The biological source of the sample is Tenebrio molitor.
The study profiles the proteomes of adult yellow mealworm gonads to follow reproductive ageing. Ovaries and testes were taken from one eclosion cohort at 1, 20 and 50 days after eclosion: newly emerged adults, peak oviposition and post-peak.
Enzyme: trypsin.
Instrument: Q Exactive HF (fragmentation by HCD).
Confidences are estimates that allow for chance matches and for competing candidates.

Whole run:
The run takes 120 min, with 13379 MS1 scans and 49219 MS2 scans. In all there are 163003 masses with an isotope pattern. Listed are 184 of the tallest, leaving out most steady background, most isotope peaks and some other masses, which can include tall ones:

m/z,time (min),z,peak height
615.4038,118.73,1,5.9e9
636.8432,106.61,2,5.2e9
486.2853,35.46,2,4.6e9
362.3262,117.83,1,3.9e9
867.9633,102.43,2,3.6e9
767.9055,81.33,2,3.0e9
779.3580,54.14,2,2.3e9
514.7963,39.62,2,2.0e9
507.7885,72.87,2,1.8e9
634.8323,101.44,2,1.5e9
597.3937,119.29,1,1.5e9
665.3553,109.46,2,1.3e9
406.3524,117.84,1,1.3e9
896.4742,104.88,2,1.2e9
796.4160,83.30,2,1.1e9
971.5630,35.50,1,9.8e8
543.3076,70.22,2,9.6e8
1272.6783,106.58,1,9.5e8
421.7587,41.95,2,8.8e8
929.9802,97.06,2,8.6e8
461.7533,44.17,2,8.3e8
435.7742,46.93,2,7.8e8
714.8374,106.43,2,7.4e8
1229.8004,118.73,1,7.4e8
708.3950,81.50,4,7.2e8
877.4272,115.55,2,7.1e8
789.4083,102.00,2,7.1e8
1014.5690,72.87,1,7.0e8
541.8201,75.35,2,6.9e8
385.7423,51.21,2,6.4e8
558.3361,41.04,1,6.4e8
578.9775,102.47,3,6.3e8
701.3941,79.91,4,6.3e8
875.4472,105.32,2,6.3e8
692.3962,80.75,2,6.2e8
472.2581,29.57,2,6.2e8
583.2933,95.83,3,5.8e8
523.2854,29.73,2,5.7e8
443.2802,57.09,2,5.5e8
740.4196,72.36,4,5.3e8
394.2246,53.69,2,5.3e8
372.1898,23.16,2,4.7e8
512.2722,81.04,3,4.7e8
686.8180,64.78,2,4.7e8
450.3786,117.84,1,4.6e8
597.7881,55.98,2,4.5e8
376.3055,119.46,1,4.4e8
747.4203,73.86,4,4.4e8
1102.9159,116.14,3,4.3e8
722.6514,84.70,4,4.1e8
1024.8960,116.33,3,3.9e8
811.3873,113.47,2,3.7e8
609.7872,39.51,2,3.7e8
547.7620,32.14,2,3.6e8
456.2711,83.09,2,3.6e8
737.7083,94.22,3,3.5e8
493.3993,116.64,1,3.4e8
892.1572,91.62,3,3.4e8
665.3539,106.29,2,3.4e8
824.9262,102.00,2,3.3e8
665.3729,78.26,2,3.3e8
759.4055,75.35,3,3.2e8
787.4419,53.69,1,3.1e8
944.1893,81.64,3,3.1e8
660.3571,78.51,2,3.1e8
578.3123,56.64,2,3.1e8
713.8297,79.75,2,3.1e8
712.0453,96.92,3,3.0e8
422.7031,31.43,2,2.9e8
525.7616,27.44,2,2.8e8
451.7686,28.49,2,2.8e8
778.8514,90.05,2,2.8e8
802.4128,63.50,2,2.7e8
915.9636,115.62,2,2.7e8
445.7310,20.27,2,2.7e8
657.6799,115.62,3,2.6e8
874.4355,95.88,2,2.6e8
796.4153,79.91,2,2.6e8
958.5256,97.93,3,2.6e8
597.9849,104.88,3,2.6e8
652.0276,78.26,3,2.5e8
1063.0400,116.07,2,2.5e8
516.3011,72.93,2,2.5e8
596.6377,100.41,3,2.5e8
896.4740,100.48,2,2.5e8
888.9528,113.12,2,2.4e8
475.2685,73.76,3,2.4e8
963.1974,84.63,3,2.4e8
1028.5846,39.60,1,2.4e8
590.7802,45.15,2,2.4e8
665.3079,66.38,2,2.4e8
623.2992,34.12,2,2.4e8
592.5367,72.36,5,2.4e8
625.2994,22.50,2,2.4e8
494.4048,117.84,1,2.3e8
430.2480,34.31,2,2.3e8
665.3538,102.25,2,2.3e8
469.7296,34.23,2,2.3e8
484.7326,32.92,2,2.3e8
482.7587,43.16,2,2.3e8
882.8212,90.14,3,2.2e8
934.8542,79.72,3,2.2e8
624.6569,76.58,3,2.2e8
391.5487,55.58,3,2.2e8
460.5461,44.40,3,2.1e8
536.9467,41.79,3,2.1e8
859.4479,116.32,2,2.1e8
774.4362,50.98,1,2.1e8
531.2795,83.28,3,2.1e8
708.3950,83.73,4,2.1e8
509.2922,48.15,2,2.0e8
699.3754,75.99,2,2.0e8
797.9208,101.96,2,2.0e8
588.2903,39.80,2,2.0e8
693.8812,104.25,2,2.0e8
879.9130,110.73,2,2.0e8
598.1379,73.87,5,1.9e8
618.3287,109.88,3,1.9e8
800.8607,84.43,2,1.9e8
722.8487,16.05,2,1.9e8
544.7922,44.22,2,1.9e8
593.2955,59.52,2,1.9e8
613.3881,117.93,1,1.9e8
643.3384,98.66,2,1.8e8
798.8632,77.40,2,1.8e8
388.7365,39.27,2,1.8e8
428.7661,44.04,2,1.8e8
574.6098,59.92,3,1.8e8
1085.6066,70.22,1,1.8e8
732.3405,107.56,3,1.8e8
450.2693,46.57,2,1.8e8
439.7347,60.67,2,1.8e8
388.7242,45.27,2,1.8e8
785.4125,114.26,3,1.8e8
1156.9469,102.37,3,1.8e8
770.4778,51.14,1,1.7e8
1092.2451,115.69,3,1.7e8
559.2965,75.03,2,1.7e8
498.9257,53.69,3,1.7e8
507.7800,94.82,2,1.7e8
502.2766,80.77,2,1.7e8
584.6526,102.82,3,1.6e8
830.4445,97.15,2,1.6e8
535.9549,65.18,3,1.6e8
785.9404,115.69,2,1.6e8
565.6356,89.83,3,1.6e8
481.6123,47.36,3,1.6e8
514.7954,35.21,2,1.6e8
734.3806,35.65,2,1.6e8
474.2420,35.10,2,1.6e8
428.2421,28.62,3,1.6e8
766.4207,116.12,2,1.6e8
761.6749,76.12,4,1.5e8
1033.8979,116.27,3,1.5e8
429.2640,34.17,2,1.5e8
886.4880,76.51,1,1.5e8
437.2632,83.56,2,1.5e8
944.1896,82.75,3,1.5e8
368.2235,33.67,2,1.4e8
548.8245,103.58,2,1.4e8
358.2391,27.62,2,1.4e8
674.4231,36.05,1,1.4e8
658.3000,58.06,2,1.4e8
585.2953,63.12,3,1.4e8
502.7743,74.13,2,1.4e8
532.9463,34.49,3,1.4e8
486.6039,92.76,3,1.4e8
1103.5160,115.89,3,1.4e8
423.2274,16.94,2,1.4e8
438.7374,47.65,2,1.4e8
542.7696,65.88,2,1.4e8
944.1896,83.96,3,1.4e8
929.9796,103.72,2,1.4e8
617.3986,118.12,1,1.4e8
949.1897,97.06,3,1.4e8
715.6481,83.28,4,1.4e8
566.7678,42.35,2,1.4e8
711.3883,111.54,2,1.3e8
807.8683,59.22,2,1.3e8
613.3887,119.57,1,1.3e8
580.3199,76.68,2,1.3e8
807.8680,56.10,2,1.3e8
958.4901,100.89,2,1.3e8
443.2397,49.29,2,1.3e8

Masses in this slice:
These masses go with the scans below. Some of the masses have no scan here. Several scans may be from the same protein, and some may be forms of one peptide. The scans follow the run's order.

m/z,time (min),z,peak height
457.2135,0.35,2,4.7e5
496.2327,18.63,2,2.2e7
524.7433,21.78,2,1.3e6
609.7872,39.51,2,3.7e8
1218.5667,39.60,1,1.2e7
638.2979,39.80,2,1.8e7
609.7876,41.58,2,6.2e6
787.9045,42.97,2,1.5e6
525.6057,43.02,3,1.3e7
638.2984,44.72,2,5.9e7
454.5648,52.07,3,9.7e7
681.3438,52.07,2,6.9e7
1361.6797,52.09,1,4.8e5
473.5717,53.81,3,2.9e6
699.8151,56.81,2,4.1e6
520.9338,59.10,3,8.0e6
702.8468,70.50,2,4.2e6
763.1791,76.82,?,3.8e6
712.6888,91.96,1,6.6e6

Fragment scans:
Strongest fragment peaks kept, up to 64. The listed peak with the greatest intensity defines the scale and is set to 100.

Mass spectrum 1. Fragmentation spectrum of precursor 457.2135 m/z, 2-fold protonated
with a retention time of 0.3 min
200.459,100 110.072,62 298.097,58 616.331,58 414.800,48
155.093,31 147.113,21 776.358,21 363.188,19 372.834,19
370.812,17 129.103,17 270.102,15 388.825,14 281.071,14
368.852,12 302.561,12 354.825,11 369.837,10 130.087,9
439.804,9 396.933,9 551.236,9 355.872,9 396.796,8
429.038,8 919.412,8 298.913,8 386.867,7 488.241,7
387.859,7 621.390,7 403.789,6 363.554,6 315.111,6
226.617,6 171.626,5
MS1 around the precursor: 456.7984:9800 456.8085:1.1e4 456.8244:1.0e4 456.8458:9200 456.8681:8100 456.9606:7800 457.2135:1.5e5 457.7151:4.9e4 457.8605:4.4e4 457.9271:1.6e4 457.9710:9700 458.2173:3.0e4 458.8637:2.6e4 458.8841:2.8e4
Explained peaks:
* 147.113 = y1 +K
* 363.188 = y3 +SE
* 616.331 = y6 +PGV
* 776.358 = y7 +C(cam)
* 298.097 = b2 +HC(cam)
* 551.236 = b5 +PGV
* 129.103 = y1-H2O
* 130.087 = y1-NH3
* 270.102 = a2
* 315.111 = internal-C(cam)PG
* 110.072 = imm H
Proposed peptides:
1. HC(cam)PGVSEK 70%

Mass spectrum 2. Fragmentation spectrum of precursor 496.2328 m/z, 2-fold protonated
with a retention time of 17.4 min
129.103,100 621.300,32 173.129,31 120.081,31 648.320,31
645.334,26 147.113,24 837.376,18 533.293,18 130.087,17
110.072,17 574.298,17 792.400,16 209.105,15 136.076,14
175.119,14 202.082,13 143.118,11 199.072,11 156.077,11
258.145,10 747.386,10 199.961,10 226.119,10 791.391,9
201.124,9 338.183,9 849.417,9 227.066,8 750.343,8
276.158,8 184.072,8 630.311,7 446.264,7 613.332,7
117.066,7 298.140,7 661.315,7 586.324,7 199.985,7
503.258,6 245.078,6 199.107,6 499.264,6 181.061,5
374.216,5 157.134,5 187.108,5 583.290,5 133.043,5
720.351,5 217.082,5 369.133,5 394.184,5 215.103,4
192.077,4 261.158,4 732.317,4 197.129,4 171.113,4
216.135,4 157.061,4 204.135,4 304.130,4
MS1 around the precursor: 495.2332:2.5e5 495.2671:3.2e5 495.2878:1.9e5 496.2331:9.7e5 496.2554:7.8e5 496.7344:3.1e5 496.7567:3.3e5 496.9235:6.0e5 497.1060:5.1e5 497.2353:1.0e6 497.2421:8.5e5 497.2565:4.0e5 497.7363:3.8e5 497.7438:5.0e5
Explained peaks:
* 147.113 = y1 +K
* 276.158 = y2 +E
* 446.264 = y4 +GL
* 533.293 = y5 +S
* 648.320 = y6 +D
* 747.386 = y7 +V
* 245.078 = b2 +ED
* 129.103 = y1-H2O
* 130.087 = y1-NH3
* 258.145 = y2-H2O
* 630.311 = y6-H2O
* 227.066 = b2-H2O
* 217.082 = a2
Proposed peptides:
1. EDVDSGLEK 99%

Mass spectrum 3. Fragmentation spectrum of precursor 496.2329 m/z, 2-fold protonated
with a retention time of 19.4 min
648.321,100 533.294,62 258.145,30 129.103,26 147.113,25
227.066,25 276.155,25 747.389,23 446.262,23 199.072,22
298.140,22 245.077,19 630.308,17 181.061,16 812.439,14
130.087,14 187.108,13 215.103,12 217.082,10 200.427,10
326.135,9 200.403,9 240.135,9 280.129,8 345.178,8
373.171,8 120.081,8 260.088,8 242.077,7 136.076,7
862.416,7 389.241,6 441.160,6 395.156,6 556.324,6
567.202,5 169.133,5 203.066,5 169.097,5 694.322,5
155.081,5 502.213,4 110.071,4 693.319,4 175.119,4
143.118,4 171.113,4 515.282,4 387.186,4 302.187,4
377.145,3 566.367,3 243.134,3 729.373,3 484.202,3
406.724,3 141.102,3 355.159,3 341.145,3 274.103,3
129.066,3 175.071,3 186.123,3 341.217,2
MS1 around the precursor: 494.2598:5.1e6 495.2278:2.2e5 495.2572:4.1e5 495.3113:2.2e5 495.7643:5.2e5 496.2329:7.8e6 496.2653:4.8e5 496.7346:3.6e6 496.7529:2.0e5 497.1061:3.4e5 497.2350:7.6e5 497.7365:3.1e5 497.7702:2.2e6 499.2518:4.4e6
The same precursor as scan 2, but 2 min later. The peaks in common include scan 2's b2, y1, y2, y4, y5, y6 and y7.
Explained peaks:
* 147.113 = y1 +K
* 276.155 = y2 +E
* 389.241 = y3 +L
* 446.262 = y4 +G
* 533.294 = y5 +S
* 648.321 = y6 +D
* 747.389 = y7 +V
* 862.416 = y8 +D
* 245.077 = b2 +ED
* 129.103 = y1-H2O
* 130.087 = y1-NH3
* 258.145 = y2-H2O
* 515.282 = y5-H2O
* 630.308 = y6-H2O
* 729.373 = y7-H2O
* 227.066 = b2-H2O
* 326.135 = b3-H2O
* 441.160 = b4-H2O
* 217.082 = a2
* 143.118 = internal-GL-CO
* 171.113 = internal-GL
* 175.071 = internal-DS-CO
* 187.108 = internal-DV-CO
* 203.066 = internal-DS
* 215.103 = internal-DV
* 242.077 = internal-DSG-H2O
* 243.134 = internal-LE
* 260.088 = internal-DSG
* 373.171 = internal-DSGL
* 387.186 = internal-SGLE
Proposed peptides:
1. EDVDSGLEK 99%

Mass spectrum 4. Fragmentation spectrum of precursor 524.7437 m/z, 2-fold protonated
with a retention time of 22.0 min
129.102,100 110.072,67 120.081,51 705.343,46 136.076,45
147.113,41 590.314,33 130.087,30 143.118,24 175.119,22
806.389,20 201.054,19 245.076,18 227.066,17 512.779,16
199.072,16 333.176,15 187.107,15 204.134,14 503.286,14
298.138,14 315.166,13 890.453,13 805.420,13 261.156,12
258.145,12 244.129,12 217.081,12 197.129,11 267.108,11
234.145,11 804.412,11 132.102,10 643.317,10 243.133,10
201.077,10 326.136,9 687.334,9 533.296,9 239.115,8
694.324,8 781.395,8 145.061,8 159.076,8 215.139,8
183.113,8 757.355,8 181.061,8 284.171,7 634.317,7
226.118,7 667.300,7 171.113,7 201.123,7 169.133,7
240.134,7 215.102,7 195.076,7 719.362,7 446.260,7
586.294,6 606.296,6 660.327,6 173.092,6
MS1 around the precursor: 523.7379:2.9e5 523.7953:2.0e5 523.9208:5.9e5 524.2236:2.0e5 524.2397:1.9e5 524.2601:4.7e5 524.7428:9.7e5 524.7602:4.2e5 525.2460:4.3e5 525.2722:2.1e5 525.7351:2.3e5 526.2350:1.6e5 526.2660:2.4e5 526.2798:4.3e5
Compared with scan 3, the neutral mass is about 57.02 Da heavier. Shared peaks include that scan's b2 and y1. Moved by the same mass: that scan's y2 to 333.176, y3 to 446.260, y4 to 503.286, y5 to 590.314, y6 to 705.343.
Explained peaks:
* 147.113 = y1 +K
* 333.176 = y2 +E(cam)
* 446.260 = y3 +L
* 503.286 = y4 +G
* 590.314 = y5 +S
* 705.343 = y6 +D
* 804.412 = y7 +V
* 245.076 = b2 +ED
* 129.102 = y1-H2O
* 130.087 = y1-NH3
* 315.166 = y2-H2O
* 687.334 = y6-H2O
* 227.066 = b2-H2O
* 326.136 = b3-H2O
* 217.081 = a2
* 240.134 = internal-SGL-H2O
* 258.145 = internal-SGL
Proposed peptides:
1. EDVDSGLE(cam)K 75%

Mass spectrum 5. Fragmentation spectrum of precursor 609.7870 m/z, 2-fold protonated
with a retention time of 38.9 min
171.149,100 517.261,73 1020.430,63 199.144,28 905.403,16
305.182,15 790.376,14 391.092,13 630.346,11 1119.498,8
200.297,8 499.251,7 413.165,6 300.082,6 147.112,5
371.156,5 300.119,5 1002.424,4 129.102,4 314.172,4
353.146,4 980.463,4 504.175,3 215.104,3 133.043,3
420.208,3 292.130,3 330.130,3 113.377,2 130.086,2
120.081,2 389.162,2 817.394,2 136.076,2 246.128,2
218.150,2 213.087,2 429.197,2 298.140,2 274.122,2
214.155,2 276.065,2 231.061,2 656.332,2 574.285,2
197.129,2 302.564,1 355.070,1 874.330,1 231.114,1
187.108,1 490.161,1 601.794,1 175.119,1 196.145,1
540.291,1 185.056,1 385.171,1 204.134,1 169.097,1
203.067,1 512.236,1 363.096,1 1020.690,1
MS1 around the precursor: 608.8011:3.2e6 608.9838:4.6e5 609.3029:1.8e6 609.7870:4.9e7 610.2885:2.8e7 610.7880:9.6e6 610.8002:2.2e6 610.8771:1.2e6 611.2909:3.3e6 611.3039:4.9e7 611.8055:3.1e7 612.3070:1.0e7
Explained peaks:
* 147.112 = y1 +K
* 218.150 = y2 +A
* 305.182 = y3 +S
* 420.208 = y4 +D
* 517.261 = y5 +P
* 630.346 = y6 +L
* 790.376 = y7 +C(cam)
* 905.403 = y8 +D
* 1020.430 = y9 +D
* 1119.498 = y10 +V
* 199.144 = b2 +VV
* 314.172 = b3 +D
* 429.197 = b4 +D
* 129.102 = y1-H2O
* 130.086 = y1-NH3
* 499.251 = y5-H2O
* 1002.424 = y9-H2O
* 171.149 = a2
* 185.056 = internal-DS-H2O
* 187.108 = internal-VD-CO
* 203.067 = internal-DS
* 213.087 = internal-PD
* 215.104 = internal-VD
* 231.061 = internal-DD
* 246.128 = internal-C(cam)L-CO
* 274.122 = internal-C(cam)L
* 276.065 = internal-DC(cam)
* 300.119 = internal-PDS
* 330.130 = internal-VDD
* 371.156 = internal-PDSA
* 391.092 = internal-DDC(cam)
* 490.161 = internal-VDDC(cam)
* 504.175 = internal-DDC(cam)L
* 133.043 = imm C(cam)
Proposed peptides:
1. VVDDC(cam)LPDSAK 99%

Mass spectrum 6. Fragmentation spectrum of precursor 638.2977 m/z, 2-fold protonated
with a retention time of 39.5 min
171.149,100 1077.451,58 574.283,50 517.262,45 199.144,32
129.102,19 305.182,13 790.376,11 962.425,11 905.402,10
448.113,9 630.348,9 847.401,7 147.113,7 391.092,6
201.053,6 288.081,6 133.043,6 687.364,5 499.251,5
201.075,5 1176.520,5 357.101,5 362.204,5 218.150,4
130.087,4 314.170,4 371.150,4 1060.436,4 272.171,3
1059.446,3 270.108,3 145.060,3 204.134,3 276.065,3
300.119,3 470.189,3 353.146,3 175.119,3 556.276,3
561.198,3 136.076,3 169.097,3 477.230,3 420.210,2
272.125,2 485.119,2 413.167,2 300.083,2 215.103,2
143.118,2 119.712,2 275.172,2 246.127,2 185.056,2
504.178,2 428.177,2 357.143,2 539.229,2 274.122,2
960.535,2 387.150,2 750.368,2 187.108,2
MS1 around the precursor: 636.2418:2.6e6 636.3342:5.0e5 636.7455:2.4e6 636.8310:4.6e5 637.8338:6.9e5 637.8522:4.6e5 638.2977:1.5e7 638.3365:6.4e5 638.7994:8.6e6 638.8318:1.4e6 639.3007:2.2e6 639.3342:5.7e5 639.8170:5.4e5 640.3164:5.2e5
Compared with scan 5, this peptide measures about 57.02 Da heavier. Shared peaks include scan 5's b3, y1, y2, y3, y4, y5, y6 and y7. Moved by the same mass: scan 5's y8 to 962.425, y9 to 1077.451, y10 to 1176.520.
Explained peaks:
* 147.113 = y1 +K
* 218.150 = y2 +A
* 305.182 = y3 +S
* 420.210 = y4 +D
* 517.262 = y5 +P
* 630.348 = y6 +L
* 790.376 = y7 +C(cam)
* 962.425 = y8 +D(cam)
* 1077.451 = y9 +D
* 539.229 = y9++
* 1176.520 = y10 +V
* 199.144 = b2 +VV
* 314.170 = b3 +D
* 129.102 = y1-H2O
* 130.087 = y1-NH3
* 499.251 = y5-H2O
* 1059.446 = y9-H2O
* 171.149 = a2
* 187.108 = internal-VD-CO
* 215.103 = internal-VD
* 246.127 = internal-C(cam)L-CO
* 274.122 = internal-C(cam)L
* 288.081 = internal-DD(cam)
* 300.119 = internal-PDS
* 387.150 = internal-VDD(cam)
* 448.113 = internal-DD(cam)C(cam)
* 561.198 = internal-DD(cam)C(cam)L
* 133.043 = imm C(cam)
Proposed peptides:
1. VVDD(cam)C(cam)LPDSAK 55%
2. VVDDC(cam)LPD(cam)SAK 15%

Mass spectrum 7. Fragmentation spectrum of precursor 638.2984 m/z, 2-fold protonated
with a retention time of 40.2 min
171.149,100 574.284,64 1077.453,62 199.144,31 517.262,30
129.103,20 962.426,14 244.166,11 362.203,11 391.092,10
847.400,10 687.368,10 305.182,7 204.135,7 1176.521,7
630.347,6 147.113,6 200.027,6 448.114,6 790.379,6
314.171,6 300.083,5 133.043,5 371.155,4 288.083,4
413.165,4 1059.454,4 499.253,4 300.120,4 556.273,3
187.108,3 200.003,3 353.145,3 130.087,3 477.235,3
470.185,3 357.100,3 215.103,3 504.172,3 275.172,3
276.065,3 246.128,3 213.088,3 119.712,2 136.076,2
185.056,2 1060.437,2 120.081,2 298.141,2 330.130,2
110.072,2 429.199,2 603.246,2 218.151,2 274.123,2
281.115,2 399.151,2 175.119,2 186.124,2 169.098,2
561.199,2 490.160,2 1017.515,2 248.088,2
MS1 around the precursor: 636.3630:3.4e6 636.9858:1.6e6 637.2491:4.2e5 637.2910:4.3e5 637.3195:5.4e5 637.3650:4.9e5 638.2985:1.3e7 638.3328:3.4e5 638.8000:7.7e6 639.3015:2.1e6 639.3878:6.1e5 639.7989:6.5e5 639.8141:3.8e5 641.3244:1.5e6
Compared with scan 5, the neutral mass is about 57.02 Da heavier. Shared peaks include that scan's b2, b3, b4, y1, y2 and y3. Shifted by that mass: scan 5's y4 to 477.235, y5 to 574.284, y6 to 687.368, y7 to 847.400, y8 to 962.426.
Explained peaks:
* 147.113 = y1 +K
* 218.151 = y2 +A
* 305.182 = y3 +S
* 477.235 = y4 +D(cam)
* 574.284 = y5 +P
* 687.368 = y6 +L
* 847.400 = y7 +C(cam)
* 962.426 = y8 +D
* 1077.453 = y9 +D
* 1176.521 = y10 +V
* 199.144 = b2 +VV
* 314.171 = b3 +D
* 429.199 = b4 +D
* 129.103 = y1-H2O
* 130.087 = y1-NH3
* 556.273 = y5-H2O
* 171.149 = a2
* 187.108 = internal-VD-CO
* 215.103 = internal-VD
* 246.128 = internal-C(cam)L-CO
* 274.123 = internal-C(cam)L
* 276.065 = internal-DC(cam)
* 330.130 = internal-VDD
* 391.092 = internal-DDC(cam)
* 490.160 = internal-VDDC(cam)
* 133.043 = imm C(cam)
Proposed peptides:
1. VVDDC(cam)LPD(cam)SAK 70%

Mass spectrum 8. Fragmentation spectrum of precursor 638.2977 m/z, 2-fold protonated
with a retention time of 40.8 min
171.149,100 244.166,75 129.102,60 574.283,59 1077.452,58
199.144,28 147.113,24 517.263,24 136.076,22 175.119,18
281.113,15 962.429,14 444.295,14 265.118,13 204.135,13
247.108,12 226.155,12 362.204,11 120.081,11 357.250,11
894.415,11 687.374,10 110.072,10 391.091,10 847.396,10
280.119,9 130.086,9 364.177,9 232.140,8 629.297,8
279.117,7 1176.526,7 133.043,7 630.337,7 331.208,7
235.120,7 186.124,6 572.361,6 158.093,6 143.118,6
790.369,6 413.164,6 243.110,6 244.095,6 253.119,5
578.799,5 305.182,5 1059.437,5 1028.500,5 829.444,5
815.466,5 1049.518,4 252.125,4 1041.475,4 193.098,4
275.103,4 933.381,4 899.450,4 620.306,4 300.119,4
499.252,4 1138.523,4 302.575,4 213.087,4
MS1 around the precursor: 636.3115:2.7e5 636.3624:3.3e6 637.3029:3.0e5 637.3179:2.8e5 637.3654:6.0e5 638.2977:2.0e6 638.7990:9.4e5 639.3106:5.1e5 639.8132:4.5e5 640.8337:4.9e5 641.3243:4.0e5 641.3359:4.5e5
Explained peaks:
* 147.113 = y1 +K
* 305.182 = y3 +SA
* 574.283 = y5 +PD(cam)
* 687.374 = y6 +L
* 847.396 = y7 +C(cam)
* 962.429 = y8 +D
* 1077.452 = y9 +D
* 1176.526 = y10 +V
* 199.144 = b2 +VV
* 129.102 = y1-H2O
* 130.086 = y1-NH3
* 1059.437 = y9-H2O
* 171.149 = a2
* 629.297 = p-H2O++
* 391.091 = internal-DDC(cam)
* 133.043 = imm C(cam)
Proposed peptides:
1. VVDDC(cam)LPD(cam)SAK 35%
2. VVDD(cam)C(cam)LPDSAK 35%

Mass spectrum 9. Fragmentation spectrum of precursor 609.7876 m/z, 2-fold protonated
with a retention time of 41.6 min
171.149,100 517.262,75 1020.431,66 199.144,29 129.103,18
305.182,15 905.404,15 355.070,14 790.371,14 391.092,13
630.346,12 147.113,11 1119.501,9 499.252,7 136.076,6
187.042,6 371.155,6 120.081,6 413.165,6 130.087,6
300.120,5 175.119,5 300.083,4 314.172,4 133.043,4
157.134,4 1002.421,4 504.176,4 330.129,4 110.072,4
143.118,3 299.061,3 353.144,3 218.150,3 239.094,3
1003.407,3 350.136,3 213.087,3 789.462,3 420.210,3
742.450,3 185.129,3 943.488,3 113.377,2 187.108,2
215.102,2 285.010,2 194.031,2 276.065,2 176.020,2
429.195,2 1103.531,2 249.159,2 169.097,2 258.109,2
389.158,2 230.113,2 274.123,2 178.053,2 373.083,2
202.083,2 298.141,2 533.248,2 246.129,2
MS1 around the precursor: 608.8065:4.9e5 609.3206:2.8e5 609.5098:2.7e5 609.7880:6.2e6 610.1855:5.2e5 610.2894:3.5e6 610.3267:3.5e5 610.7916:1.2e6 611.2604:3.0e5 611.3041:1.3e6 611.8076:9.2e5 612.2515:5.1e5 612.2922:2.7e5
Same precursor as scan 5, but 3 min later. The peaks in common include that scan's y3, y4, y5, y6, y7, y8, y9 and y10.
Explained peaks:
* 147.113 = y1 +K
* 218.150 = y2 +A
* 305.182 = y3 +S
* 420.210 = y4 +D
* 517.262 = y5 +P
* 630.346 = y6 +L
* 790.371 = y7 +C(cam)
* 905.404 = y8 +D
* 1020.431 = y9 +D
* 1119.501 = y10 +V
* 199.144 = b2 +VV
* 314.172 = b3 +D
* 429.195 = b4 +D
* 129.103 = y1-H2O
* 130.087 = y1-NH3
* 499.252 = y5-H2O
* 1002.421 = y9-H2O
* 1003.407 = y9-NH3
* 171.149 = a2
* 187.108 = internal-VD-CO
* 213.087 = internal-PD
* 215.102 = internal-VD
* 246.129 = internal-C(cam)L-CO
* 274.123 = internal-C(cam)L
* 276.065 = internal-DC(cam)
* 300.120 = internal-PDS
* 330.129 = internal-VDD
* 371.155 = internal-PDSA
* 391.092 = internal-DDC(cam)
* 504.176 = internal-DDC(cam)L
* 133.043 = imm C(cam)
Proposed peptides:
1. VVDDC(cam)LPDSAK 99%

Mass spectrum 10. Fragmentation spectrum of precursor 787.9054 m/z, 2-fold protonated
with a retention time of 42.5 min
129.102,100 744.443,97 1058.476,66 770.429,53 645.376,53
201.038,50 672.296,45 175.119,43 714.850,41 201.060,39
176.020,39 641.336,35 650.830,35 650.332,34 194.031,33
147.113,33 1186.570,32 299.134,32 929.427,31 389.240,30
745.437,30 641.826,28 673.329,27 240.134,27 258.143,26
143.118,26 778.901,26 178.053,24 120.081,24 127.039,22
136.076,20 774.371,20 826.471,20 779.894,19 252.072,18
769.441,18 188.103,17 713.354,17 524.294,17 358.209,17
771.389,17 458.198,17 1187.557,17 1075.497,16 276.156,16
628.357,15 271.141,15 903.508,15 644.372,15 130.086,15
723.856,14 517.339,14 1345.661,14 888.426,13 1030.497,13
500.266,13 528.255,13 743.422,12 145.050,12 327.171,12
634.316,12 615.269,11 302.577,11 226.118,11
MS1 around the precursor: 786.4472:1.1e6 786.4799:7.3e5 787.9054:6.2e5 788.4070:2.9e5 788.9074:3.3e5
Explained peaks:
* 147.113 = y1 +K
* 276.156 = y2 +E
* 389.240 = y3 +L
* 517.339 = y4 +K
* 903.508 = y8
* 458.198 = b3 +(cam)-RED
* 672.296 = b5 +VD
* 929.427 = b8 +SGL
* 1058.476 = b9 +E
* 1186.570 = b10 +K
* 650.332 = b11++ +L
* 714.850 = b12++ +E
* 129.102 = y1-H2O
* 130.086 = y1-NH3
* 258.143 = y2-H2O
* 641.826 = b11-NH3++
* 778.901 = p-H2O++
* 650.830 = b11++ iso1
Proposed peptides:
1. (cam)-REDVDSGLEKLEK 35%
2. RE(cam)DVDSGLEKLEK 20%
3. RED(cam)VDSGLEKLEK 15%

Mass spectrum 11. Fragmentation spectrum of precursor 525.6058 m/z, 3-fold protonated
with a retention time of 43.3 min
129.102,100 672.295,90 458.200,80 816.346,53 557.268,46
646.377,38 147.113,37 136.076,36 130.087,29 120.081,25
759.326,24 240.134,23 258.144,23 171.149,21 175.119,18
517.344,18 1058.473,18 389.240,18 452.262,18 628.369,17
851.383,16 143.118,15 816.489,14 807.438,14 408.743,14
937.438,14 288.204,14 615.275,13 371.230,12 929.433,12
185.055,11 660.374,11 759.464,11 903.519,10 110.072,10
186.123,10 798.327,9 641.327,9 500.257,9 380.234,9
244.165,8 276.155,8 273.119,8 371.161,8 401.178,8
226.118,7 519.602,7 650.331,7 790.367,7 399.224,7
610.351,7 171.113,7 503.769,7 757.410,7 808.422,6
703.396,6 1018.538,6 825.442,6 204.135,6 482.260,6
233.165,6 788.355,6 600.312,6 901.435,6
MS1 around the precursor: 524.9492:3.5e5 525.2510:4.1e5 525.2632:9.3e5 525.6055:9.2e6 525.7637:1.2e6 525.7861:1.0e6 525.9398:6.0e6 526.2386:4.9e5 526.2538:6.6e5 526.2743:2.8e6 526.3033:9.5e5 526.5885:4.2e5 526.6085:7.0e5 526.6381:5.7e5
Against scan 3, the neutral mass is about 583.34 Da heavier. Recurring here: that scan's y1, y2 and y3.
Explained peaks:
* 147.113 = y1 +K
* 276.155 = y2 +E
* 389.240 = y3 +L
* 646.377 = y5 +EK
* 759.464 = y6 +L
* 380.234 = y6++
* 816.489 = y7 +G
* 408.743 = y7++
* 903.519 = y8 +S
* 452.262 = y8++
* 1018.538 = y9 +D
* 458.200 = b3 +(cam)-RED
* 557.268 = b4 +V
* 672.295 = b5 +D
* 759.326 = b6 +S
* 816.346 = b7 +G
* 929.433 = b8 +L
* 1058.473 = b9 +E
* 650.331 = b11++ +KL
* 129.102 = y1-H2O
* 130.087 = y1-NH3
* 258.144 = y2-H2O
* 371.230 = y3-H2O
* 628.369 = y5-H2O
* 371.161 = b6-H2O++
* 641.327 = b11-H2O++
* 788.355 = a7
* 901.435 = a8
* 519.602 = p-H2O+++
* 143.118 = internal-GL-CO
* 171.113 = internal-GL
Proposed peptides:
1. (cam)-REDVDSGLEKLEK 50%
2. RE(cam)DVDSGLEKLEK 15%
3. RED(cam)VDSGLEKLEK 10%

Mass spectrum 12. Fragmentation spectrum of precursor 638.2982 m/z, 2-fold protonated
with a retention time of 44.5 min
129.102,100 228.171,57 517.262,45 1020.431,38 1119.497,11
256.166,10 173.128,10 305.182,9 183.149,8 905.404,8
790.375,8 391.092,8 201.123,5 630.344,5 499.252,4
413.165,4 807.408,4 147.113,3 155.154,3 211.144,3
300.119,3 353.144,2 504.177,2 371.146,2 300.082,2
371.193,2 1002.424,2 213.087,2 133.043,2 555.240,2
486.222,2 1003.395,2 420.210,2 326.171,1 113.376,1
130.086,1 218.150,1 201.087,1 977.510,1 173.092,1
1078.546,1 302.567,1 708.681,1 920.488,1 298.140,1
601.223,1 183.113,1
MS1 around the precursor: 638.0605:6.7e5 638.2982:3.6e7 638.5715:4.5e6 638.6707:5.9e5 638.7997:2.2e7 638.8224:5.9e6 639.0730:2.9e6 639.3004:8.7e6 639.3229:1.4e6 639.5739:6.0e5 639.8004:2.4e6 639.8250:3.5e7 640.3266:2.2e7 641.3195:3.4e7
Compared with scan 9, the neutral mass is about 57.02 Da heavier. Shared peaks include that scan's y3, y4, y5, y6, y7, y8, y9 and y10. Moved by the same mass: scan 9's b2 to 256.166, b3 to 371.193, b4 to 486.222.
Explained peaks:
* 147.113 = y1 +K
* 218.150 = y2 +A
* 305.182 = y3 +S
* 420.210 = y4 +D
* 517.262 = y5 +P
* 630.344 = y6 +L
* 790.375 = y7 +C(cam)
* 905.404 = y8 +D
* 1020.431 = y9 +D
* 1119.497 = y10 +V
* 256.166 = b2 +(cam)-VV
* 371.193 = b3 +D
* 486.222 = b4 +D
* 130.086 = y1-NH3
* 201.123 = y2-NH3
* 499.252 = y5-H2O
* 1002.424 = y9-H2O
* 1003.395 = y9-NH3
* 129.102 = a1
* 228.171 = a2
* 183.149 = internal-LP-CO
* 211.144 = internal-LP
* 213.087 = internal-PD
* 300.119 = internal-PDS
* 326.171 = internal-LPD
* 391.092 = internal-DDC(cam)
* 504.177 = internal-DDC(cam)L
* 133.043 = imm C(cam)
Proposed peptides:
1. (cam)-VVDDC(cam)LPDSAK 85%

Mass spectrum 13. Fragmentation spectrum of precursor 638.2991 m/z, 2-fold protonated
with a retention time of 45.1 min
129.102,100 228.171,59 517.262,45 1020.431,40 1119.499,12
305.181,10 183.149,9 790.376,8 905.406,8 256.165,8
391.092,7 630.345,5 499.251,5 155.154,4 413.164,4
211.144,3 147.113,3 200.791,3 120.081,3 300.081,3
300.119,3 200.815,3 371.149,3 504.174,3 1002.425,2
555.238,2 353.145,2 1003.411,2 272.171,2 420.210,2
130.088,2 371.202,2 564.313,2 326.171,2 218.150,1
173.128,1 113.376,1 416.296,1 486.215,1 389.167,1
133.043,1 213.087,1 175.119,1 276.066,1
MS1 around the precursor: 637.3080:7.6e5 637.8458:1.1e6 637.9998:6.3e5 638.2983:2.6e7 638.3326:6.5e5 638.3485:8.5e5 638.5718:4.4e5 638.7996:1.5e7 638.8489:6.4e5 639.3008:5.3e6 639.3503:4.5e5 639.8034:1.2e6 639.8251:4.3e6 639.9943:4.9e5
The same precursor as scan 12. The peaks in common include scan 12's y3, y4, y5, y6, y7, y8, y9 and y10.
Explained peaks:
* 147.113 = y1 +K
* 218.150 = y2 +A
* 305.181 = y3 +S
* 420.210 = y4 +D
* 517.262 = y5 +P
* 630.345 = y6 +L
* 790.376 = y7 +C(cam)
* 905.406 = y8 +D
* 1020.431 = y9 +D
* 1119.499 = y10 +V
* 256.165 = b2 +(cam)-VV
* 486.215 = b4 +DD
* 130.088 = y1-NH3
* 499.251 = y5-H2O
* 1002.425 = y9-H2O
* 1003.411 = y9-NH3
* 129.102 = a1
* 228.171 = a2
* 183.149 = internal-LP-CO
* 211.144 = internal-LP
* 213.087 = internal-PD
* 276.066 = internal-DC(cam)
* 300.119 = internal-PDS
* 326.171 = internal-LPD
* 391.092 = internal-DDC(cam)
* 504.174 = internal-DDC(cam)L
* 133.043 = imm C(cam)
Proposed peptides:
1. (cam)-VVDDC(cam)LPDSAK 85%

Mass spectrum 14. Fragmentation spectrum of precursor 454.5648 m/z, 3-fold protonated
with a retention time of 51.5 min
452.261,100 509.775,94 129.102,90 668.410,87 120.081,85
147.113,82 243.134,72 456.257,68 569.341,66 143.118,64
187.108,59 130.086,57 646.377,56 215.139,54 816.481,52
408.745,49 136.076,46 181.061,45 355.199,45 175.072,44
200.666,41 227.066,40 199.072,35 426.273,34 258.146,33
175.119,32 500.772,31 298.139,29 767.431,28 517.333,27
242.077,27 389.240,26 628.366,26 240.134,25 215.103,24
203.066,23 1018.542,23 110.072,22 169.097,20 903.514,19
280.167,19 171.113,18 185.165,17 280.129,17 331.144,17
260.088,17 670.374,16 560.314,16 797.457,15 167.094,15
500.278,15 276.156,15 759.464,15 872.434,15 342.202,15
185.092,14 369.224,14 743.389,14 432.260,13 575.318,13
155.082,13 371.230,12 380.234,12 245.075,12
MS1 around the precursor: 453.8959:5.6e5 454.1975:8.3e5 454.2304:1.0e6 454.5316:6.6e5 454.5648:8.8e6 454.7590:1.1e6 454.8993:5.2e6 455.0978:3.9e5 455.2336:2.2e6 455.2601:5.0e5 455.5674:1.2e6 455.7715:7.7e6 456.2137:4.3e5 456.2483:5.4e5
Against scan 3, this peptide measures about 370.22 Da heavier. Shared peaks include that scan's b2, y1, y2 and y3. Shifted by that mass: scan 3's y4 to 816.481 (y7 here), y5 to 903.514 (y8 here), y6 to 1018.542 (y9 here).
Explained peaks:
* 147.113 = y1 +K
* 276.156 = y2 +E
* 389.240 = y3 +L
* 517.333 = y4 +K
* 646.377 = y5 +E
* 759.464 = y6 +L
* 380.234 = y6++
* 816.481 = y7 +G
* 408.745 = y7++
* 903.514 = y8 +S
* 452.261 = y8++
* 1018.542 = y9 +D
* 509.775 = y9++
* 245.075 = b2 +ED
* 129.102 = y1-H2O
* 130.086 = y1-NH3
* 258.146 = y2-H2O
* 371.230 = y3-H2O
* 628.366 = y5-H2O
* 500.772 = y9-H2O++
* 227.066 = b2-H2O
* 242.077 = internal-DSG-H2O
* 260.088 = internal-DSG
Proposed peptides:
1. EDVDSGLEKLEK 99%

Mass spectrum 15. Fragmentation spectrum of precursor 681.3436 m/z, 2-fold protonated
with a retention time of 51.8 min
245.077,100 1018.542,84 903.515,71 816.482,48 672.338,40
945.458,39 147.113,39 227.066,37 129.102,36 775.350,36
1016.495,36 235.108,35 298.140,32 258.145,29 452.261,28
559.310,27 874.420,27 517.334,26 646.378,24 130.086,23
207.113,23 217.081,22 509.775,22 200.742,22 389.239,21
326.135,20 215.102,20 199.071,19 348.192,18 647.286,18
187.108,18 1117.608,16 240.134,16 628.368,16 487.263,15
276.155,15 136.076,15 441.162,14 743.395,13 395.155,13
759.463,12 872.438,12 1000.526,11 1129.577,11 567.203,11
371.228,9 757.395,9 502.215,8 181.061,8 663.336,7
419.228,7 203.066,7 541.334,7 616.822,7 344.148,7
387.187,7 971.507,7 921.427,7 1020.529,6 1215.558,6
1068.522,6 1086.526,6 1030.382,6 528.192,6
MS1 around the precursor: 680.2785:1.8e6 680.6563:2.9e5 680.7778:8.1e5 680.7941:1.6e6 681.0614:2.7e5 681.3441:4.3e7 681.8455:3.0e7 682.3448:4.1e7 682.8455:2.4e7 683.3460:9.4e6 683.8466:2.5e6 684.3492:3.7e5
Same neutral mass as scan 14, at another charge and at about the same time. Recurring here: scan 14's y4, y5, y6, y7, y8, y8++, y9 and y9++.
Explained peaks:
* 147.113 = y1 +K
* 276.155 = y2 +E
* 389.239 = y3 +L
* 517.334 = y4 +K
* 646.378 = y5 +E
* 759.463 = y6 +L
* 816.482 = y7 +G
* 903.515 = y8 +S
* 452.261 = y8++
* 1018.542 = y9 +D
* 509.775 = y9++
* 1117.608 = y10 +V
* 559.310 = y10++
* 616.822 = y11++ +D
* 245.077 = b2 +ED
* 344.148 = b3 +V
* 1086.526 = b10
* 129.102 = y1-H2O
* 130.086 = y1-NH3
* 258.145 = y2-H2O
* 371.228 = y3-H2O
* 628.368 = y5-H2O
* 1000.526 = y9-H2O
* 227.066 = b2-H2O
* 326.135 = b3-H2O
* 441.162 = b4-H2O
* 528.192 = b5-H2O
* 1068.522 = b10-H2O
* 217.081 = a2
* 672.338 = p-H2O++
* 187.108 = internal-DV-CO
* 203.066 = internal-DS
* 215.102 = internal-DV
* 387.187 = internal-SGLE
Proposed peptides:
1. EDVDSGLEKLEK 99%
Further peaks fit a co-eluting peptide: AYLAAVQC(cam)PTNR (2+), giving b2 235.108, b3 348.192, b4 419.228, y4 487.263, y6 775.350, y7 874.420, y8 945.458, y9 1016.495, y10 1129.577

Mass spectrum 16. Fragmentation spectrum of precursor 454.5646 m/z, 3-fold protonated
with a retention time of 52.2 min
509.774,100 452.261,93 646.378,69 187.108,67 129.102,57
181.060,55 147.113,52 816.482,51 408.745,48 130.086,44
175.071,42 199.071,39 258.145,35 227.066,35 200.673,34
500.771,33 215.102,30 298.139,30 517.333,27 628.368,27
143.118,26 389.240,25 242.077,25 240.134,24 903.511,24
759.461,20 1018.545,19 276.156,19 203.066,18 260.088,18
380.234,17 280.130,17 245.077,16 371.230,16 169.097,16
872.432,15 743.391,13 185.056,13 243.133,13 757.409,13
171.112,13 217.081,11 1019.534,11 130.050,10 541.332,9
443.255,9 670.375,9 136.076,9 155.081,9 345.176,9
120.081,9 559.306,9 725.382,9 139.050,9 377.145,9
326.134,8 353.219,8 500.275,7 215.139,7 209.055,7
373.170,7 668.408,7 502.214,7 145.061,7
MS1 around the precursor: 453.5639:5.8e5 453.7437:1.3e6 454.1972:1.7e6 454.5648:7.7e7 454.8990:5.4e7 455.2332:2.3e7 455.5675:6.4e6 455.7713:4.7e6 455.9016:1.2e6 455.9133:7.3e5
Same precursor as scan 14. The peaks in common include that scan's y6, y6++, y7, y7++, y8, y8++, y9 and y9++.
Explained peaks:
* 147.113 = y1 +K
* 276.156 = y2 +E
* 389.240 = y3 +L
* 517.333 = y4 +K
* 646.378 = y5 +E
* 759.461 = y6 +L
* 380.234 = y6++
* 816.482 = y7 +G
* 408.745 = y7++
* 903.511 = y8 +S
* 452.261 = y8++
* 1018.545 = y9 +D
* 509.774 = y9++
* 559.306 = y10++ +V
* 245.077 = b2 +ED
* 129.102 = y1-H2O
* 130.086 = y1-NH3
* 258.145 = y2-H2O
* 371.230 = y3-H2O
* 628.368 = y5-H2O
* 443.255 = y8-H2O++
* 500.771 = y9-H2O++
* 227.066 = b2-H2O
* 326.134 = b3-H2O
* 217.081 = a2
* 143.118 = internal-GL-CO
* 145.061 = internal-SG
* 171.112 = internal-GL
* 175.071 = internal-DS-CO
* 185.056 = internal-DS-H2O
* 187.108 = internal-DV-CO
* 203.066 = internal-DS
* 215.102 = internal-DV
* 215.139 = internal-LE-CO
* 242.077 = internal-DSG-H2O
* 243.133 = internal-LE
* 260.088 = internal-DSG
* 373.170 = internal-DSGL
* 500.275 = internal-EKLE
Proposed peptides:
1. EDVDSGLEKLEK 99%

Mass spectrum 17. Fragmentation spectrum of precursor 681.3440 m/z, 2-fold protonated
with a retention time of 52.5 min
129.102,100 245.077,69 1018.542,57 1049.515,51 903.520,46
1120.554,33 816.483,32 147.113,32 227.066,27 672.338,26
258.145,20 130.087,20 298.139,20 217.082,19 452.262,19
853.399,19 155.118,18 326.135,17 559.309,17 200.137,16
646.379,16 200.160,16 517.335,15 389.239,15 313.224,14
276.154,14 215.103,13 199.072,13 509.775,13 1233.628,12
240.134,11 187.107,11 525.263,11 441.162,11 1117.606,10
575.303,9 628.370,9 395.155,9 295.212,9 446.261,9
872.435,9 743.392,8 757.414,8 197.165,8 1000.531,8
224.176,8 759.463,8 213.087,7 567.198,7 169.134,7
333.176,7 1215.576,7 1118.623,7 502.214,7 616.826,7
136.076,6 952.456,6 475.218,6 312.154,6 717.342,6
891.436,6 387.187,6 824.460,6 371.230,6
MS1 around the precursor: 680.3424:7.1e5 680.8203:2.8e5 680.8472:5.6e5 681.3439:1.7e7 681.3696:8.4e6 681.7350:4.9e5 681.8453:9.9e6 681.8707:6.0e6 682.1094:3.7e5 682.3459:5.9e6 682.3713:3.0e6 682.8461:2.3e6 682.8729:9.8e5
The same precursor as scan 15. The peaks in common include that scan's y7, y8, y8++, y9, y9++, y10, y10++ and y11++.
Explained peaks:
* 147.113 = y1 +K
* 276.154 = y2 +E
* 389.239 = y3 +L
* 517.335 = y4 +K
* 646.379 = y5 +E
* 759.463 = y6 +L
* 816.483 = y7 +G
* 903.520 = y8 +S
* 452.262 = y8++
* 1018.542 = y9 +D
* 509.775 = y9++
* 1117.606 = y10 +V
* 559.309 = y10++
* 616.826 = y11++ +D
* 245.077 = b2 +ED
* 1215.576 = b11
* 129.102 = y1-H2O
* 130.087 = y1-NH3
* 258.145 = y2-H2O
* 371.230 = y3-H2O
* 628.370 = y5-H2O
* 1000.531 = y9-H2O
* 227.066 = b2-H2O
* 326.135 = b3-H2O
* 441.162 = b4-H2O
* 217.082 = a2
* 672.338 = p-H2O++
* 187.107 = internal-DV-CO
* 215.103 = internal-DV
* 387.187 = internal-SGLE
Proposed peptides:
1. EDVDSGLEKLEK 99%
Further peaks fit a co-eluting peptide: KLAPVYDELGEK (2+), giving b3 313.224, y3 333.176, y4 446.261, y5 575.303, y7 853.399, y9 1049.515, y10 1120.554

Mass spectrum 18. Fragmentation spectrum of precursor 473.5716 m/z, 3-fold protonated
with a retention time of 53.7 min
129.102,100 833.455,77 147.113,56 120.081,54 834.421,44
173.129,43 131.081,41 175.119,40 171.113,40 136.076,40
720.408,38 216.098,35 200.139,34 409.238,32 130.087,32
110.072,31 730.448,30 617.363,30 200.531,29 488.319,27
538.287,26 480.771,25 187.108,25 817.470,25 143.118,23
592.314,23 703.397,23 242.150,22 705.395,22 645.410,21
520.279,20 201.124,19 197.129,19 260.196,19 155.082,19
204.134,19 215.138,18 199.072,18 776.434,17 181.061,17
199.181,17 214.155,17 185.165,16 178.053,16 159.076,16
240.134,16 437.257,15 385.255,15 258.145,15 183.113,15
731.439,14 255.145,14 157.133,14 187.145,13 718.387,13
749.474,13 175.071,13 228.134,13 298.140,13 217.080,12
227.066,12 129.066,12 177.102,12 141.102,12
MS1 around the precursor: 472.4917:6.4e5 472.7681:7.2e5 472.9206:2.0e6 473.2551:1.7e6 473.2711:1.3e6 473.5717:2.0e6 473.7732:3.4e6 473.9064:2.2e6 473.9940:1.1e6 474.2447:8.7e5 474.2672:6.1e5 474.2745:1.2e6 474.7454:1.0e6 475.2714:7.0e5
Explained peaks:
* 147.113 = y1 +K
* 703.397 = y5
* 437.257 = y7++ +GL
* 480.771 = y8++ +S
* 538.287 = y9++ +D
* 129.102 = y1-H2O
* 130.087 = y1-NH3
* 258.145 = y2-H2O
* 227.066 = b2-H2O
* 217.080 = a2
Proposed peptides:
1. EDVDSGLE(cam)KLEK 30%
2. EDVDSGLEK(cam)LEK 10%

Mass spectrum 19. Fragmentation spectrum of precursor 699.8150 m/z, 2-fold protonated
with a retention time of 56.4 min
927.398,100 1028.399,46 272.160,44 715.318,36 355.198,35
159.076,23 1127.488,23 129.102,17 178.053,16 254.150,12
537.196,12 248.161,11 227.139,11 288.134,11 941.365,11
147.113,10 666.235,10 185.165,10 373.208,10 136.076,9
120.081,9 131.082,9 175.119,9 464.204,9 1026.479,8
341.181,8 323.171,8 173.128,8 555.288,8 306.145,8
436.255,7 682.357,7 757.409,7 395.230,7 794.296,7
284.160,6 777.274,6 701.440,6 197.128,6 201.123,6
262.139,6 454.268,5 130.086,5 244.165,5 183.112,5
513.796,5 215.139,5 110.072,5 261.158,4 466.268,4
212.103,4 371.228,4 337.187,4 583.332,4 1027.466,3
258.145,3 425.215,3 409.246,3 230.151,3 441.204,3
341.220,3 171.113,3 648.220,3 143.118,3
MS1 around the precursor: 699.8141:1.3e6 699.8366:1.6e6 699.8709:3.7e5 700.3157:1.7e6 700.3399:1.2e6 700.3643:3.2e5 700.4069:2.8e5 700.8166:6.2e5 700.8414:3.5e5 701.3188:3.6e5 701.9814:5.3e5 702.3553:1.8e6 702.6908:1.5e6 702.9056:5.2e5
Explained peaks:
* 147.113 = y1 +K
* 262.139 = y2 +D
* 537.196 = y4 +C(cam)D
* 666.235 = y5 +E
* 794.296 = y6 +Q
* 941.365 = y7 +F
* 1028.399 = y8 +S
* 159.076 = b2 +SA
* 272.160 = b3 +L
* 371.228 = b4 +V
* 129.102 = y1-H2O
* 130.086 = y1-NH3
* 777.274 = y6-NH3
* 254.150 = b3-H2O
* 131.082 = a2
* 244.165 = a3
* 120.081 = imm F
Proposed peptides:
1. SALVSFQEC(cam)DDK 99%
Further peaks fit a co-eluting peptide: ASITVPDC(cam)PGPER (2+), giving y1 175.119, b4 373.208, y5 555.288, y6 715.318, y8 927.398

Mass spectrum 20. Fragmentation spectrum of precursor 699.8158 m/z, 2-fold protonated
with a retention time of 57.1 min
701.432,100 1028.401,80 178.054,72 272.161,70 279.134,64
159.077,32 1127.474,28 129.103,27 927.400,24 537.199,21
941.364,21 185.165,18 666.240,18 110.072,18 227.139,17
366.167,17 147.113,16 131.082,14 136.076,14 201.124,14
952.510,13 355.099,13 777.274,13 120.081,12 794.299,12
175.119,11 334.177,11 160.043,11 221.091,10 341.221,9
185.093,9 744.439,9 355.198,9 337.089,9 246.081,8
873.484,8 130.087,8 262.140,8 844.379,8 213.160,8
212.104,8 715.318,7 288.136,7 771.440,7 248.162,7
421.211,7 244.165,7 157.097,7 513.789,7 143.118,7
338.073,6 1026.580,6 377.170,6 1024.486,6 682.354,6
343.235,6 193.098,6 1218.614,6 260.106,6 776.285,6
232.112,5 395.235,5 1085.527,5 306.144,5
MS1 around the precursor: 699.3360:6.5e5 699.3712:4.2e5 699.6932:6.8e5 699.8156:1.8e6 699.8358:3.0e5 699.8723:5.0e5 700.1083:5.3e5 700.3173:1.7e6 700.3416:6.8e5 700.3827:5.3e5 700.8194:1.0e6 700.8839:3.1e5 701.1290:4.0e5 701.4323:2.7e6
The same precursor as scan 19. The peaks in common include that scan's b3, y1, y2, y4, y5, y6, y7 and y8.
Explained peaks:
* 147.113 = y1 +K
* 262.140 = y2 +D
* 377.170 = y3 +D
* 537.199 = y4 +C(cam)
* 666.240 = y5 +E
* 794.299 = y6 +Q
* 941.364 = y7 +F
* 1028.401 = y8 +S
* 1127.474 = y9 +V
* 159.077 = b2 +SA
* 272.161 = b3 +L
* 129.103 = y1-H2O
* 130.087 = y1-NH3
* 776.285 = y6-H2O
* 777.274 = y6-NH3
* 131.082 = a2
* 244.165 = a3
* 334.177 = internal-VSF
* 120.081 = imm F
Proposed peptides:
1. SALVSFQEC(cam)DDK 99%

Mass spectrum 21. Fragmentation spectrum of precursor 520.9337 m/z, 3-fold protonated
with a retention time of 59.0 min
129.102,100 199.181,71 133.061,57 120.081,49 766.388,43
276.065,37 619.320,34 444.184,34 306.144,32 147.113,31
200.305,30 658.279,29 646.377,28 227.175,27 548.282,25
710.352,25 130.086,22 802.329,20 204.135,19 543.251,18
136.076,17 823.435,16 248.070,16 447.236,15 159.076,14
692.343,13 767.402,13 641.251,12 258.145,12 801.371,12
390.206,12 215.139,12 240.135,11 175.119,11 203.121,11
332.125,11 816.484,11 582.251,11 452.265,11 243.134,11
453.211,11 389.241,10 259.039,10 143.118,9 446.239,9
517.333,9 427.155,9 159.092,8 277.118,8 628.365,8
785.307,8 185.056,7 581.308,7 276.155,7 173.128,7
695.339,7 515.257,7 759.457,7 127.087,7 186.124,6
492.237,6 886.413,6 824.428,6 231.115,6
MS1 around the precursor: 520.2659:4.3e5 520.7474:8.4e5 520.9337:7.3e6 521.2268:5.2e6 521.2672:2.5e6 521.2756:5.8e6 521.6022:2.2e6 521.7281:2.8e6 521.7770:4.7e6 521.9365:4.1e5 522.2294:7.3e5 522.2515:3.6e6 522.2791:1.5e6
Compared with scan 17, the neutral mass is about 199.11 Da heavier. The peaks in common include that scan's y1, y2, y3, y4, y5, y6, y7 and y8++. Moved by the same mass: that scan's b2 to 444.184 (b3 here).
Explained peaks:
* 147.113 = y1 +K
* 276.155 = y2 +E
* 389.241 = y3 +L
* 517.333 = y4 +K
* 646.377 = y5 +E
* 759.457 = y6 +L
* 816.484 = y7 +G
* 452.265 = y8++ +S
* 444.184 = b3 +(carb)-RED
* 543.251 = b4 +V
* 658.279 = b5 +D
* 802.329 = b7 +SG
* 129.102 = y1-H2O
* 130.086 = y1-NH3
* 258.145 = y2-H2O
* 628.365 = y5-H2O
* 427.155 = b3-NH3
* 641.251 = b5-NH3
* 785.307 = b7-NH3
* 515.257 = p-NH3+++
Proposed peptides:
1. (carb)-REDVDSGLEKLEK 85%

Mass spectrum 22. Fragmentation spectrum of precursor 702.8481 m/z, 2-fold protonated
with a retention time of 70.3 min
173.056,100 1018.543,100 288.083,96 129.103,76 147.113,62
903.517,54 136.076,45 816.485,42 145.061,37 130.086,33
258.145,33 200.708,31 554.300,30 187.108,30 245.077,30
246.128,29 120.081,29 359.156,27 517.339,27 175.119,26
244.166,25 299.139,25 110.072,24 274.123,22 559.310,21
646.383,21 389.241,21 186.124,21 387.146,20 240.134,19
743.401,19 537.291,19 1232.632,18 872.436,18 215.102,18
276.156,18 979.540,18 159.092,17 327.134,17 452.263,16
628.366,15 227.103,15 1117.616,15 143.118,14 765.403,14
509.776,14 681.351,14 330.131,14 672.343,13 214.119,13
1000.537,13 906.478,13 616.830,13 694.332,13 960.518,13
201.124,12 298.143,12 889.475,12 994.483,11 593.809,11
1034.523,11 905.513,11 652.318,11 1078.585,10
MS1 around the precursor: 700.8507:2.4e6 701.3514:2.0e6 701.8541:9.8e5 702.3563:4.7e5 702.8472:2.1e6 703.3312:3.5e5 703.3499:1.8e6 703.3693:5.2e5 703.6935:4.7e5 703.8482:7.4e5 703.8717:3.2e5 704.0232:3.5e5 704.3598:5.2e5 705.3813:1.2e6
Relative to scan 17, the neutral mass is about 43.01 Da heavier. The peaks in common include that scan's y7, y8, y8++, y9, y9++, y10, y10++ and y11++. Shifted by that mass: that scan's b2 to 288.083.
Explained peaks:
* 147.113 = y1 +K
* 276.156 = y2 +E
* 389.241 = y3 +L
* 517.339 = y4 +K
* 646.383 = y5 +E
* 816.485 = y7 +GL
* 903.517 = y8 +S
* 452.263 = y8++
* 1018.543 = y9 +D
* 509.776 = y9++
* 1117.616 = y10 +V
* 559.310 = y10++
* 1232.632 = y11 +D
* 616.830 = y11++
* 173.056 = b1 +(carb)-E
* 288.083 = b2 +D
* 129.103 = y1-H2O
* 130.086 = y1-NH3
* 258.145 = y2-H2O
* 628.366 = y5-H2O
* 1000.537 = y9-H2O
* 145.061 = a1
* 359.156 = a3
* 694.332 = p-NH3++
* 187.108 = internal-DV-CO
* 215.102 = internal-DV
* 330.131 = internal-DVD
Proposed peptides:
1. (carb)-EDVDSGLEKLEK 90%

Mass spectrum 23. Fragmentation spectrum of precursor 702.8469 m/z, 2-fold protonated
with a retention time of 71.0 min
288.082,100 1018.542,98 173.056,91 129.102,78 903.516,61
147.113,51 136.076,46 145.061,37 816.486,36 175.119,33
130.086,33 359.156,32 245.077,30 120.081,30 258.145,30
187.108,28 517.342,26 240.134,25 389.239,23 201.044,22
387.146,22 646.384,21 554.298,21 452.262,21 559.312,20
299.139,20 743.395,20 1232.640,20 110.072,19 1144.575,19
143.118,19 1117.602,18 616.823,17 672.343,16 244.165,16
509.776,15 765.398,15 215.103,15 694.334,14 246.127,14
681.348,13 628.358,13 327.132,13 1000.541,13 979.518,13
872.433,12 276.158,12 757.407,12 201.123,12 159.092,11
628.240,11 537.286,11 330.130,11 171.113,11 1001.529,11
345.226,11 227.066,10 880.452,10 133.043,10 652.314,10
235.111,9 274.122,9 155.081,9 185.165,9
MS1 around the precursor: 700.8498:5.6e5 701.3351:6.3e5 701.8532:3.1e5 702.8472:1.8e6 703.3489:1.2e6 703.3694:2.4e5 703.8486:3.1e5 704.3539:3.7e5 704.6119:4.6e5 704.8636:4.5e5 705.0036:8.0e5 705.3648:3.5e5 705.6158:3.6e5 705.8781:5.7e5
The same precursor as scan 22. Shared peaks include scan 22's y8, y8++, y9, y9++, y10, y10++, y11 and y11++.
Explained peaks:
* 147.113 = y1 +K
* 276.158 = y2 +E
* 389.239 = y3 +L
* 517.342 = y4 +K
* 646.384 = y5 +E
* 816.486 = y7 +GL
* 903.516 = y8 +S
* 452.262 = y8++
* 1018.542 = y9 +D
* 509.776 = y9++
* 1117.602 = y10 +V
* 559.312 = y10++
* 1232.640 = y11 +D
* 616.823 = y11++
* 173.056 = b1 +(carb)-E
* 288.082 = b2 +D
* 387.146 = b3 +V
* 129.102 = y1-H2O
* 130.086 = y1-NH3
* 258.145 = y2-H2O
* 628.358 = y5-H2O
* 1000.541 = y9-H2O
* 1001.529 = y9-NH3
* 145.061 = a1
* 359.156 = a3
* 694.334 = p-NH3++
* 143.118 = internal-GL-CO
* 171.113 = internal-GL
* 187.108 = internal-DV-CO
* 215.103 = internal-DV
* 330.130 = internal-DVD
Proposed peptides:
1. (carb)-EDVDSGLEKLEK 90%

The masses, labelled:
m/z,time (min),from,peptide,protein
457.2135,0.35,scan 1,HC(cam)PGVSEK (uncertain),"28 kDa desiccation stress protein (Q27013), if the peptide is right"
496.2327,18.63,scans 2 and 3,EDVDSGLEK,28 kDa desiccation stress protein (Q27013)
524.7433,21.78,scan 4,EDVDSGLE(cam)K (uncertain),"28 kDa desiccation stress protein (Q27013), if the peptide is right"
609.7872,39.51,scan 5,VVDDC(cam)LPDSAK,28 kDa desiccation stress protein (Q27013)
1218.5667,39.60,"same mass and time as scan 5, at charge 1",VVDDC(cam)LPDSAK,28 kDa desiccation stress protein (Q27013)
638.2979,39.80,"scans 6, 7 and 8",VVDDC(cam)LPD(cam)SAK (uncertain),"28 kDa desiccation stress protein (Q27013), if the peptide is right"
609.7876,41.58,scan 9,VVDDC(cam)LPDSAK,28 kDa desiccation stress protein (Q27013)
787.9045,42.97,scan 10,(cam)-REDVDSGLEKLEK (only a guess),"28 kDa desiccation stress protein (Q27013), if the peptide is right"
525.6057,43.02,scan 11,(cam)-REDVDSGLEKLEK (uncertain),"28 kDa desiccation stress protein (Q27013), if the peptide is right"
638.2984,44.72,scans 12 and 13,(cam)-VVDDC(cam)LPDSAK,28 kDa desiccation stress protein (Q27013)
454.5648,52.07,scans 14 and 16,EDVDSGLEKLEK,28 kDa desiccation stress protein (Q27013)
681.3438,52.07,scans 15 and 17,EDVDSGLEKLEK,28 kDa desiccation stress protein (Q27013)
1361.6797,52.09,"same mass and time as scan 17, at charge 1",EDVDSGLEKLEK,28 kDa desiccation stress protein (Q27013)
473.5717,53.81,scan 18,EDVDSGLE(cam)KLEK (only a guess),"28 kDa desiccation stress protein (Q27013), if the peptide is right"
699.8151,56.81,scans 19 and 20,SALVSFQEC(cam)DDK,28 kDa desiccation stress protein (Q27013)
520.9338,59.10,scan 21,(carb)-REDVDSGLEKLEK,28 kDa desiccation stress protein (Q27013)
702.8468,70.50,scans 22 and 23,(carb)-EDVDSGLEKLEK,28 kDa desiccation stress protein (Q27013)
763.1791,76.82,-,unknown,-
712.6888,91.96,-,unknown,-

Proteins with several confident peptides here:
- Scans 2, 3, 5, 9, 12, 13, 14, 15, 16, 17, 19, 20, 21, 22 and 23: 5 peptides of 28 kDa desiccation stress protein (Q27013). These scans cover residues 43-55, 66-77 and 102-112 of its 225 residues. Scans 1, 4, 6, 7, 8, 10, 11 and 18 may belong here too.